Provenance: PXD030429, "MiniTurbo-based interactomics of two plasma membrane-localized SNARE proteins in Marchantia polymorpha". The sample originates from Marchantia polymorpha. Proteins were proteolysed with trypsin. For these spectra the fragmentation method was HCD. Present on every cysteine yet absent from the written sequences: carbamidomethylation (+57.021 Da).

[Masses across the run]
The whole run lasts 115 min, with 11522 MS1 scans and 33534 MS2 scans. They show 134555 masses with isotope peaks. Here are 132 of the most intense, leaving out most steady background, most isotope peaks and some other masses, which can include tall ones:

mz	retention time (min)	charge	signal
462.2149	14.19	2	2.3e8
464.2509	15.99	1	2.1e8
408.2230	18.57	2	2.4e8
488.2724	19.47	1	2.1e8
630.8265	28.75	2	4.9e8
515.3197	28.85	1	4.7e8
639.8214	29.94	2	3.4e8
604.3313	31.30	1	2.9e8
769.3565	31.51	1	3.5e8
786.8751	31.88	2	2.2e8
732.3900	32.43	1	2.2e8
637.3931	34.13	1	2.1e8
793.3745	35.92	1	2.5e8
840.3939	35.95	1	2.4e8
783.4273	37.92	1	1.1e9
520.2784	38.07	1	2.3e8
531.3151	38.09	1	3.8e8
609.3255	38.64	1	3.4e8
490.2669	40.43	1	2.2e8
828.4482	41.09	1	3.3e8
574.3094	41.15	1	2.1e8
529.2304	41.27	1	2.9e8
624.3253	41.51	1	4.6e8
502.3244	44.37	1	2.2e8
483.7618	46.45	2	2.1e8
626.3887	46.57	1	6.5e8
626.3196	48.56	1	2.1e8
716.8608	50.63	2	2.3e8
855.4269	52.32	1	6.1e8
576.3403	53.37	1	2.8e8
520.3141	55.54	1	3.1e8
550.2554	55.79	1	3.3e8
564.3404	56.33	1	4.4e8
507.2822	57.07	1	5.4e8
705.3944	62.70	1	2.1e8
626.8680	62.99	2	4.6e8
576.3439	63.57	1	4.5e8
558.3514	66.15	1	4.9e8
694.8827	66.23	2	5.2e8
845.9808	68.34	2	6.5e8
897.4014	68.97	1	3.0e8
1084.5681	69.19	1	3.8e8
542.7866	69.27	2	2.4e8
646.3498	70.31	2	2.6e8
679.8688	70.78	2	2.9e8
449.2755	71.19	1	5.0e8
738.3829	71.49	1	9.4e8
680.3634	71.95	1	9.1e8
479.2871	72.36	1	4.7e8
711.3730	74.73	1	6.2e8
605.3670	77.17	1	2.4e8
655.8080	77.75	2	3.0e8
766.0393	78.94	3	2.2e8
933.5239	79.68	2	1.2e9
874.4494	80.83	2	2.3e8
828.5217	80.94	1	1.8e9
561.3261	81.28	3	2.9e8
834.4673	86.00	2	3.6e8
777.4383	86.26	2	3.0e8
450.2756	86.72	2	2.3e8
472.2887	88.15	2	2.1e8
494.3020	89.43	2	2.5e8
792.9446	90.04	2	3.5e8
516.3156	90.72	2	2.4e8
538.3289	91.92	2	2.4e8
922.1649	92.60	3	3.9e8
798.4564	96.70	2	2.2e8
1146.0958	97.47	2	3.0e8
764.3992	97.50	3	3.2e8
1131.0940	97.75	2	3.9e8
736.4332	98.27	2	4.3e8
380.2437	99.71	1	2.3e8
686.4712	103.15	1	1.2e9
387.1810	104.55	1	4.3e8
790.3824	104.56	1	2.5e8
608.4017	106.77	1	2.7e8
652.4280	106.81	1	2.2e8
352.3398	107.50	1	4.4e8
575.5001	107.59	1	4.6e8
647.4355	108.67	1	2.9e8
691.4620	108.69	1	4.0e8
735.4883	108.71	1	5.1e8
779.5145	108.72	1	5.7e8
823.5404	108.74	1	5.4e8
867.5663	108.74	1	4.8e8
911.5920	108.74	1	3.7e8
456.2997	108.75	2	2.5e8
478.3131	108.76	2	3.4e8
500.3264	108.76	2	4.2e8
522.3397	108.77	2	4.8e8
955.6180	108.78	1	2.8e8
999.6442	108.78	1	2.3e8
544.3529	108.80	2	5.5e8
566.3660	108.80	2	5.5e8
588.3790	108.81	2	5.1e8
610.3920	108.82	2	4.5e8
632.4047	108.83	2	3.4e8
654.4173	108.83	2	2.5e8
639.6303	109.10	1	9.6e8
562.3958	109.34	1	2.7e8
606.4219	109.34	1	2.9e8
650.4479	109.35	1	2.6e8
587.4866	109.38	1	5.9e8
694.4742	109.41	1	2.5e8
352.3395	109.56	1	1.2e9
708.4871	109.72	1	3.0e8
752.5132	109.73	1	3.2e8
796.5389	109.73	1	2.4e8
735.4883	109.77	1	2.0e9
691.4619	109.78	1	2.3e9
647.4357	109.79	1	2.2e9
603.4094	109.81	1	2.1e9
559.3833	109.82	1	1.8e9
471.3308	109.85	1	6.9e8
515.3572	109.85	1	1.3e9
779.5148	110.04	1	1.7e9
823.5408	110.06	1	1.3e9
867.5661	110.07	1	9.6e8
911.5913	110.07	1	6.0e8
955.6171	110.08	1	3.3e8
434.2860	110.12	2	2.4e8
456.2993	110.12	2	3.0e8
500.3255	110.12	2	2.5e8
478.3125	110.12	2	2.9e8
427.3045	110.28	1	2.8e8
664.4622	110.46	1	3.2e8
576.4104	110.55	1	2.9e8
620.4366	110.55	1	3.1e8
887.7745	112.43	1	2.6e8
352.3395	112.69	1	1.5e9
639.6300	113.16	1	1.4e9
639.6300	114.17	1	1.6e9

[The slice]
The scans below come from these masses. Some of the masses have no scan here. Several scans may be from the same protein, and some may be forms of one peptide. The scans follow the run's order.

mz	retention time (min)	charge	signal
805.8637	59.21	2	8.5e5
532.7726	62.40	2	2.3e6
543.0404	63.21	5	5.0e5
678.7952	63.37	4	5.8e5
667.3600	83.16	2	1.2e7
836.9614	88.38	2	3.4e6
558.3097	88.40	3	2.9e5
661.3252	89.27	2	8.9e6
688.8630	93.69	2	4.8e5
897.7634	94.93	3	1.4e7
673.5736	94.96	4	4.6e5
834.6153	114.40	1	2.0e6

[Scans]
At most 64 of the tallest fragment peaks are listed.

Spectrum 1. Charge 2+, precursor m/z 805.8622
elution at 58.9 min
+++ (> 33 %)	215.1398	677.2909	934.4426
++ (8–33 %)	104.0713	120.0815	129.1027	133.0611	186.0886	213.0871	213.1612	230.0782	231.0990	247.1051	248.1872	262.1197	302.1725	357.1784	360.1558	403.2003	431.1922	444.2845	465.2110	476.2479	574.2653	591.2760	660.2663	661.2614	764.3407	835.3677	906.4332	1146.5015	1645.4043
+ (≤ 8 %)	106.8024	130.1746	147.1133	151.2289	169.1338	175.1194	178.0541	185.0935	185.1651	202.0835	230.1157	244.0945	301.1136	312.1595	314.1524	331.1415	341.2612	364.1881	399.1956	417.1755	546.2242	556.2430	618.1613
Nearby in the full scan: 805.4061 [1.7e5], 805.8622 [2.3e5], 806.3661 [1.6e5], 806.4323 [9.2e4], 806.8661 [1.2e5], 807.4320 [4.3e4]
Possible sequences:
1. GGTNRYDAVPDFANN [good]
From: BAT2 N-terminal domain-containing protein (AXG93_4291s1000, A0A176VQG3)
Peak annotations: {"133.0611": "y1", "247.1051": "y2", "465.2110": "y4", "677.2909": "y6", "764.3407": "b7", "835.3677": "b8", "934.4426": "b9", "230.0782": "y2-NH3", "301.1136": "y3-NH3", "660.2663": "y6-NH3", "360.1558": "int PDF", "431.1922": "int PDFA", "120.0815": "imm F"}

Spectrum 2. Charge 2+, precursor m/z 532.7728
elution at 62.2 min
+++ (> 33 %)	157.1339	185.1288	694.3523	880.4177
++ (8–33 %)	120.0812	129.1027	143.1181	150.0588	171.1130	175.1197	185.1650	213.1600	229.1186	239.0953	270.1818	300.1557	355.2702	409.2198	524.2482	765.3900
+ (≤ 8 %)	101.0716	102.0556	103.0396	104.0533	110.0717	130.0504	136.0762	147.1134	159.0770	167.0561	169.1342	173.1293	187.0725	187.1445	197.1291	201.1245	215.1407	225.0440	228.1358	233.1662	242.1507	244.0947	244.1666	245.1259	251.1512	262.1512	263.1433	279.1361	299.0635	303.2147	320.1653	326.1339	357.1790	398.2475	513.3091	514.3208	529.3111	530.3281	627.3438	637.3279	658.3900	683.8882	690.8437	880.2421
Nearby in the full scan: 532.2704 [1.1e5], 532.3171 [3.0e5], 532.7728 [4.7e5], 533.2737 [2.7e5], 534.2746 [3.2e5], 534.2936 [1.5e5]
Possible sequences:
1. ALDAGLDFSR [firm]
From: BAT2 N-terminal domain-containing protein (AXG93_4291s1000, A0A176VQG3)
Peak annotations: {"175.1197": "y1", "262.1512": "y2", "409.2198": "y3", "524.2482": "y4", "637.3279": "y5", "694.3523": "y6", "765.3900": "y7", "880.4177": "y8", "185.1288": "b2", "300.1557": "b3", "245.1259": "y2-NH3", "157.1339": "a2", "143.1181": "int GL-CO", "159.0770": "int DA-CO", "171.1130": "int GL", "187.0725": "int DA", "201.1245": "int LD-CO", "229.1186": "int LD", "242.1507": "int AGL", "244.0947": "int DAG", "357.1790": "int LDAG", "120.0812": "imm F"}

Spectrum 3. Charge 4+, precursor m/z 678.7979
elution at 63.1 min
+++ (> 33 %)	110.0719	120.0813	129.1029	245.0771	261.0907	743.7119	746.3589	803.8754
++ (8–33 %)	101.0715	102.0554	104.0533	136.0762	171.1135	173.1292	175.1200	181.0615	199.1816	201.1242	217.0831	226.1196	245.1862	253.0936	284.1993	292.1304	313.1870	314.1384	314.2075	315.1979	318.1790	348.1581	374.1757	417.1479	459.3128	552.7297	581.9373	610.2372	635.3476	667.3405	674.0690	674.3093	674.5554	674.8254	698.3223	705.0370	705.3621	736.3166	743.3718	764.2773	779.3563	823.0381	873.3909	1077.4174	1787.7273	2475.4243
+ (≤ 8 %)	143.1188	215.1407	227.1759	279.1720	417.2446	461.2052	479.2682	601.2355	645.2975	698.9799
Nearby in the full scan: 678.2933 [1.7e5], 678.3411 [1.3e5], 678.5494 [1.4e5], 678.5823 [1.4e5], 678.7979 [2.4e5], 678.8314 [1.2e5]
Possible sequences:
1. DEMKDSNFHDPERESFEAELER as its M+2 isotope [good]
From: BAT2 N-terminal domain-containing protein (AXG93_4291s1000, A0A176VQG3)
Peak annotations: {"175.1200": "y1", "417.2446": "y3", "746.3589": "y6", "803.8754": "y13++", "581.9373": "y14+++", "736.3166": "y18+++", "245.0771": "b2", "552.7297": "b9++", "610.2372": "b10++", "601.2355": "b5-H2O", "217.0831": "a2", "348.1581": "int FEA", "102.0554": "imm E", "104.0533": "imm M", "110.0719": "imm H", "120.0813": "imm F"}

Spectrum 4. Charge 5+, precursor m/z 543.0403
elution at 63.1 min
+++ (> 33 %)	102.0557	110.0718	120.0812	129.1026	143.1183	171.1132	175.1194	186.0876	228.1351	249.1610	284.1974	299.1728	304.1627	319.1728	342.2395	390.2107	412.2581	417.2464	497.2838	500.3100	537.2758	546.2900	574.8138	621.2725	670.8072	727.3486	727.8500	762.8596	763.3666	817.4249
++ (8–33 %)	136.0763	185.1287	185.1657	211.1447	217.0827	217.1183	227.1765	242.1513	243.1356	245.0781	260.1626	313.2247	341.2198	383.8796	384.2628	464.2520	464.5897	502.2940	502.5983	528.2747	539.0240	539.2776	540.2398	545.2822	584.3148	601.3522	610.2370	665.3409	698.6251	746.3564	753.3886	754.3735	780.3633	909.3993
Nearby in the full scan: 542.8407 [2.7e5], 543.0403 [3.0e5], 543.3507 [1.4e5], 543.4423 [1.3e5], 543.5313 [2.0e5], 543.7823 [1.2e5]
Possible sequences:
1. DEMKDSNFHDPERESFEAELER as its M+1 isotope [good]
From: BAT2 N-terminal domain-containing protein (AXG93_4291s1000, A0A176VQG3)
Peak annotations: {"175.1194": "y1", "304.1627": "y2", "417.2464": "y3", "546.2900": "y4", "245.0781": "b2", "610.2370": "b10++", "698.6251": "b17+++", "528.2747": "y4-H2O", "217.0827": "a2", "102.0557": "imm E", "110.0718": "imm H", "120.0812": "imm F"}

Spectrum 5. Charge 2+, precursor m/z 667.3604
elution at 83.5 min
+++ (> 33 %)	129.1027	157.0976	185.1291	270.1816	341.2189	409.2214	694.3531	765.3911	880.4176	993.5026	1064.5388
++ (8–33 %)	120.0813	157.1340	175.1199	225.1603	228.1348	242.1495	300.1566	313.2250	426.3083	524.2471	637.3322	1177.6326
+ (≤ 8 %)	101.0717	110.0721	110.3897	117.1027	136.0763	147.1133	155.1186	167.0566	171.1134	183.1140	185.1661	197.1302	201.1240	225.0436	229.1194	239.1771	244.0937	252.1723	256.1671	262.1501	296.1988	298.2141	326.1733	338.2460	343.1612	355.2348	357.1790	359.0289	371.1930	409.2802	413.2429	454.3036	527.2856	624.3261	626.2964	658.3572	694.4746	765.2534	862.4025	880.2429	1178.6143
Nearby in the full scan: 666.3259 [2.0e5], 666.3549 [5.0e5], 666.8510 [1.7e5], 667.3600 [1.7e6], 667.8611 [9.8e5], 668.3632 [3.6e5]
Compared with scan 2, the neutral mass is about 269.18 Da heavier. Shared peaks include that scan's y1, y2, y3, y4, y5, y6, y7 and y8. Moved by the same mass: that scan's b2 to 454.3036 (b5 here).
Possible sequences:
1. GVLALDAGLDFSR [firm]
From: BAT2 N-terminal domain-containing protein (AXG93_4291s1000, A0A176VQG3)
Peak annotations: {"175.1199": "y1", "262.1501": "y2", "409.2214": "y3", "524.2471": "y4", "637.3322": "y5", "694.3531": "y6", "765.3911": "y7", "880.4176": "y8", "993.5026": "y9", "1064.5388": "y10", "1177.6326": "y11", "157.0976": "b2", "270.1816": "b3", "341.2189": "b4", "454.3036": "b5", "862.4025": "y8-H2O", "252.1723": "b3-H2O", "129.1027": "a2", "313.2250": "a4", "426.3083": "a5", "658.3572": "precursor-H2O++", "157.1340": "int LA-CO", "171.1134": "int GL", "185.1291": "int LA", "201.1240": "int LD-CO", "229.1194": "int LD", "242.1495": "int AGL", "244.0937": "int DAG", "298.2141": "int LAL", "300.1566": "int ALD", "357.1790": "int LDAG", "371.1930": "int ALDA", "413.2429": "int LALD", "120.0813": "imm F"}

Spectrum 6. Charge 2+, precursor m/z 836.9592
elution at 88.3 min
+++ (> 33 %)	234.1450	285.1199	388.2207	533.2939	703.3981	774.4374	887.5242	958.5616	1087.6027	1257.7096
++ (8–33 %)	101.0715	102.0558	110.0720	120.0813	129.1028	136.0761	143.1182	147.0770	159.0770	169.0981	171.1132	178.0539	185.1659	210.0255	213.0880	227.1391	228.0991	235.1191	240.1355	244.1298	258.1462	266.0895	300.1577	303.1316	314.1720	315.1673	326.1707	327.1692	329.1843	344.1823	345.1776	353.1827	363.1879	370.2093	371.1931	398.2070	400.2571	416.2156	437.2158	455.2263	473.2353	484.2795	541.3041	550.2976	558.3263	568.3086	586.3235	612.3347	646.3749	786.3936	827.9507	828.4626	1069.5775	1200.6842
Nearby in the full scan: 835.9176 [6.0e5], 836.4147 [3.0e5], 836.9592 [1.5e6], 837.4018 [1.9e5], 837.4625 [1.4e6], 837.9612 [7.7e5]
Possible sequences:
1. ASSGLGIEALAGLGLESK [firm]
From: BAT2 N-terminal domain-containing protein (AXG93_4291s1000, A0A176VQG3)
Peak annotations: {"234.1450": "y2", "363.1879": "y3", "533.2939": "y5", "646.3749": "y6", "703.3981": "y7", "774.4374": "y8", "887.5242": "y9", "958.5616": "y10", "1087.6027": "y11", "1200.6842": "y12", "1257.7096": "y13", "159.0770": "b2", "303.1316": "b4", "416.2156": "b5", "473.2353": "b6", "586.3235": "b7", "786.3936": "b9", "129.1028": "y1-H2O", "345.1776": "y3-H2O", "228.0991": "b3-H2O", "285.1199": "b4-H2O", "398.2070": "b5-H2O", "455.2263": "b6-H2O", "568.3086": "b7-H2O", "388.2207": "a5", "558.3263": "a7", "827.9507": "precursor-H2O++", "143.1182": "int GL-CO", "171.1132": "int GL", "240.1355": "int SGL-H2O", "258.1462": "int SGL", "300.1577": "int GIE", "314.1720": "int IEA", "315.1673": "int SGLG", "371.1931": "int GIEA", "102.0558": "imm E"}

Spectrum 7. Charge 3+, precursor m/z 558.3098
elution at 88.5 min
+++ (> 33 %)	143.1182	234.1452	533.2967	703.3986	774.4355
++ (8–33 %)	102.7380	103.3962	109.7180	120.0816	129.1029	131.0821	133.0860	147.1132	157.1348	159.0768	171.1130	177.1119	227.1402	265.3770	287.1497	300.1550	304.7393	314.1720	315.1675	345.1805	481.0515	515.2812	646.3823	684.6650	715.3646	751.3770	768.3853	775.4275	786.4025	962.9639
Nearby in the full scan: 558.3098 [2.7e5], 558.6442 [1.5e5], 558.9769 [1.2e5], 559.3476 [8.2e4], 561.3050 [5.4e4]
Same neutral mass as scan 6, in a different charge state and at about the same time. The peaks in common include that scan's b2, b9, y2, y5, y6, y7 and y8.
Possible sequences:
1. ASSGLGIEALAGLGLESK [firm]
From: BAT2 N-terminal domain-containing protein (AXG93_4291s1000, A0A176VQG3)
Peak annotations: {"147.1132": "y1", "234.1452": "y2", "533.2967": "y5", "646.3823": "y6", "703.3986": "y7", "774.4355": "y8", "159.0768": "b2", "715.3646": "b8", "786.4025": "b9", "129.1029": "y1-H2O", "345.1805": "y3-H2O", "515.2812": "y5-H2O", "768.3853": "b9-H2O", "131.0821": "a2", "143.1182": "int GL-CO", "171.1130": "int GL", "300.1550": "int GIE", "314.1720": "int IEA", "315.1675": "int SGLG"}

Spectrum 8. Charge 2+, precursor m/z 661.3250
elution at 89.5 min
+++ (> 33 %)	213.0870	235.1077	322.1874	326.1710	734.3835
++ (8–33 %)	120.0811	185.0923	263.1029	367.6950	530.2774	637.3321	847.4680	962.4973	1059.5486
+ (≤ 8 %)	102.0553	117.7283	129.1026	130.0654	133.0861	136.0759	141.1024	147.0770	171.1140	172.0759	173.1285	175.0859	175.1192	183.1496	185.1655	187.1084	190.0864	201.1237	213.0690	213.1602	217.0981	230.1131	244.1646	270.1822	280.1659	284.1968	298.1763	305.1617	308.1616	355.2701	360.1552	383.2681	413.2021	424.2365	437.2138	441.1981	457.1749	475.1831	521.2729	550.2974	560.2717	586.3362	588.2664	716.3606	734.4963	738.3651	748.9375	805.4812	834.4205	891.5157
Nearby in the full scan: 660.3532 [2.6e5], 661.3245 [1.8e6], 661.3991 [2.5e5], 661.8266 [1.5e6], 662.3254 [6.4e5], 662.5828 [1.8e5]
Possible sequences:
1. DFPDLPSLDFR [firm]
From: BAT2 N-terminal domain-containing protein (AXG93_4291s1000, A0A176VQG3)
Peak annotations: {"175.1192": "y1", "322.1874": "y2", "437.2138": "y3", "550.2974": "y4", "637.3321": "y5", "734.3835": "y6", "367.6950": "y6++", "847.4680": "y7", "424.2365": "y7++", "962.4973": "y8", "1059.5486": "y9", "530.2774": "y9++", "263.1029": "b2", "360.1552": "b3", "475.1831": "b4", "588.2664": "b5", "305.1617": "y2-NH3", "521.2729": "y9-H2O++", "457.1749": "b4-H2O", "235.1077": "a2", "560.2717": "a5", "173.1285": "int SL-CO", "185.0923": "int PS", "201.1237": "int SL", "213.0870": "int PD", "280.1659": "int LPS-H2O", "298.1763": "int LPS", "326.1710": "int PDL", "413.2021": "int DLPS", "120.0811": "imm F"}

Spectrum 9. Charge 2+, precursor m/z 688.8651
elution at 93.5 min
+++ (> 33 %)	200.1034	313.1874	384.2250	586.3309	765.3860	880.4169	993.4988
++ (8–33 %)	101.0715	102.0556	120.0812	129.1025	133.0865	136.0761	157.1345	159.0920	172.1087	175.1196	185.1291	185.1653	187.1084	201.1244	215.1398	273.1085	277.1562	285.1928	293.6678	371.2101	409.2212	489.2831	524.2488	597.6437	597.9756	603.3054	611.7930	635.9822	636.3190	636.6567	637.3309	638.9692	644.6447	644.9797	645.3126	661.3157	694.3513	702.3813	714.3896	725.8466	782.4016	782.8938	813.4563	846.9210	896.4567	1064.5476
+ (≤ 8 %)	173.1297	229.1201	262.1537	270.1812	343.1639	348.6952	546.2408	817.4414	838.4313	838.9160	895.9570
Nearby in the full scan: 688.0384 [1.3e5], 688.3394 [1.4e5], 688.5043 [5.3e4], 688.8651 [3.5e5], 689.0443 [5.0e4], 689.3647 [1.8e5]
Relative to scan 5, this peptide measures about 43.01 Da heavier. The peaks in common include scan 5's y3, y4, y5, y6, y7, y8, y9 and y10. Shifted by that mass: scan 5's b2 to 200.1034, b3 to 313.1874, b4 to 384.2250.
Possible sequences:
1. [Carbamyl]-GVLALDAGLDFSR [good]
From: BAT2 N-terminal domain-containing protein (AXG93_4291s1000, A0A176VQG3)
Peak annotations: {"175.1196": "y1", "262.1537": "y2", "409.2212": "y3", "524.2488": "y4", "637.3309": "y5", "694.3513": "y6", "765.3860": "y7", "880.4169": "y8", "993.4988": "y9", "1064.5476": "y10", "200.1034": "b2", "313.1874": "b3", "384.2250": "b4", "172.1087": "a2", "285.1928": "a3", "157.1345": "int LA-CO", "185.1291": "int LA", "201.1244": "int LD-CO", "229.1201": "int LD", "120.0812": "imm F"}

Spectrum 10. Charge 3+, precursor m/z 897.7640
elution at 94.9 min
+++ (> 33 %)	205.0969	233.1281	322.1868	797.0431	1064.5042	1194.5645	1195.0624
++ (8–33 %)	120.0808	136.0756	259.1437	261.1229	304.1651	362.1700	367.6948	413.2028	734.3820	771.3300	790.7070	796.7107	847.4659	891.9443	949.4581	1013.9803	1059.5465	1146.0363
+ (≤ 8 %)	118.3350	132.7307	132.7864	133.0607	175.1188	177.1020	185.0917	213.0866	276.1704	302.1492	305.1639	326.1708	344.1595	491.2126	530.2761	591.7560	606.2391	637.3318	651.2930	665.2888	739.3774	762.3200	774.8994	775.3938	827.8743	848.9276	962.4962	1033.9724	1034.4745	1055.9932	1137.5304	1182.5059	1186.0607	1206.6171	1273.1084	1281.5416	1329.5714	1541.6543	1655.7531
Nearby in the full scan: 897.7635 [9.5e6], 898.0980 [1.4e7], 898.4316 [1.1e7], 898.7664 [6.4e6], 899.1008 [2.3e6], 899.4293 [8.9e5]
Relative to scan 8, this peptide measures about 1369.63 Da heavier. Recurring here: that scan's y2, y5, y6, y6++, y7, y8, y9 and y9++.
Possible sequences:
1. FGVPYTEDSFARDFPDLPSLDFR [firm]
From: BAT2 N-terminal domain-containing protein (AXG93_4291s1000, A0A176VQG3)
Peak annotations: {"175.1188": "y1", "322.1868": "y2", "637.3318": "y5", "734.3820": "y6", "367.6948": "y6++", "847.4659": "y7", "962.4962": "y8", "1059.5465": "y9", "530.2761": "y9++", "1206.6171": "y10", "739.3774": "y12++", "774.8994": "y13++", "891.9443": "y15++", "949.4581": "y16++", "1013.9803": "y17++", "1064.5042": "y18++", "1146.0363": "y19++", "1194.5645": "y20++", "796.7107": "y20+++", "205.0969": "b2", "304.1651": "b3", "305.1639": "y2-NH3", "1055.9932": "y18-NH3++", "1137.5304": "y19-NH3++", "1186.0607": "y20-NH3++", "177.1020": "a2", "276.1704": "a3", "185.0917": "int PS", "213.0866": "int PD", "233.1281": "int PY-CO", "261.1229": "int PY", "326.1708": "int PDL", "344.1595": "int PYT-H2O", "362.1700": "int PYT", "413.2028": "int DLPS", "491.2126": "int PYTE", "606.2391": "int PYTED", "120.0808": "imm F", "136.0756": "imm Y", "797.0431": "y20+++ M+1", "1195.0624": "y20++ M+1"}

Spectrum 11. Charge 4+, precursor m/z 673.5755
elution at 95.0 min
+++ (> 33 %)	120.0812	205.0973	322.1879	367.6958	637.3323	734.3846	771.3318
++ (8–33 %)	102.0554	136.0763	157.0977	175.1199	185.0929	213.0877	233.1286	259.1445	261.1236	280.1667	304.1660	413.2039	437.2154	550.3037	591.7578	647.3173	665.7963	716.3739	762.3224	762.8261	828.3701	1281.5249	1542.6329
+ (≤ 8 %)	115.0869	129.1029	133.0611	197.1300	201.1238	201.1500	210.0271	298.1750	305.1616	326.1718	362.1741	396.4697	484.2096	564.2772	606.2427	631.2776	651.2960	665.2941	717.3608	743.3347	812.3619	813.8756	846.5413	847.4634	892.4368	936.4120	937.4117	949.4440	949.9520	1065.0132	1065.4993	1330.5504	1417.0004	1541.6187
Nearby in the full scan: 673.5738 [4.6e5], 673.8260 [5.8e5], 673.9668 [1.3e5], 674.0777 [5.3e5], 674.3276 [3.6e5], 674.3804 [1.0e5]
The same neutral mass as scan 10, in a different charge state and at about the same time. The peaks in common include scan 10's b2, b3, y1, y2, y5, y6, y6++ and y7.
Possible sequences:
1. FGVPYTEDSFARDFPDLPSLDFR [firm]
From: BAT2 N-terminal domain-containing protein (AXG93_4291s1000, A0A176VQG3)
Peak annotations: {"175.1199": "y1", "322.1879": "y2", "437.2154": "y3", "550.3037": "y4", "637.3323": "y5", "734.3846": "y6", "367.6958": "y6++", "847.4634": "y7", "205.0973": "b2", "304.1660": "b3", "564.2772": "b5", "743.3347": "b13++", "305.1616": "y2-NH3", "716.3739": "y6-H2O", "717.3608": "y6-NH3", "647.3173": "b6-H2O", "129.1029": "int GV-CO", "157.0977": "int GV", "185.0929": "int PS", "197.1300": "int VP", "201.1238": "int SL", "213.0877": "int PD", "233.1286": "int PY-CO", "261.1236": "int PY", "280.1667": "int LPS-H2O", "298.1750": "int LPS", "326.1718": "int PDL", "362.1741": "int PYT", "413.2039": "int DLPS", "606.2427": "int PYTED", "102.0554": "imm E", "120.0812": "imm F", "136.0763": "imm Y"}

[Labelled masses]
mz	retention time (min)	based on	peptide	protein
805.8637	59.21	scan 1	GGTNRYDAVPDFANN	BAT2 N-terminal domain-containing protein (A0A176VQG3)
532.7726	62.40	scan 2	ALDAGLDFSR	BAT2 N-terminal domain-containing protein (A0A176VQG3)
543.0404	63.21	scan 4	DEMKDSNFHDPERESFEAELER as its M+1 isotope	BAT2 N-terminal domain-containing protein (A0A176VQG3)
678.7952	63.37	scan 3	DEMKDSNFHDPERESFEAELER as its M+2 isotope	BAT2 N-terminal domain-containing protein (A0A176VQG3)
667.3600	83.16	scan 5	GVLALDAGLDFSR	BAT2 N-terminal domain-containing protein (A0A176VQG3)
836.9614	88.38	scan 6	ASSGLGIEALAGLGLESK	BAT2 N-terminal domain-containing protein (A0A176VQG3)
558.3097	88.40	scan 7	ASSGLGIEALAGLGLESK	BAT2 N-terminal domain-containing protein (A0A176VQG3)
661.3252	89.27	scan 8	DFPDLPSLDFR	BAT2 N-terminal domain-containing protein (A0A176VQG3)
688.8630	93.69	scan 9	[Carbamyl]-GVLALDAGLDFSR	BAT2 N-terminal domain-containing protein (A0A176VQG3)
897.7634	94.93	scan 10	FGVPYTEDSFARDFPDLPSLDFR	BAT2 N-terminal domain-containing protein (A0A176VQG3)
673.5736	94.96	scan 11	FGVPYTEDSFARDFPDLPSLDFR	BAT2 N-terminal domain-containing protein (A0A176VQG3)
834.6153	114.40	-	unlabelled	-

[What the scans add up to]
- Scans 1, 2, 3, 4, 5, 6, 7, 8, 9, 10 and 11: 7 peptides of BAT2 N-terminal domain-containing protein (AXG93_4291s1000, A0A176VQG3). These scans cover residues 659-673, 683-695, 699-739 and 746-767 of its 2921 residues.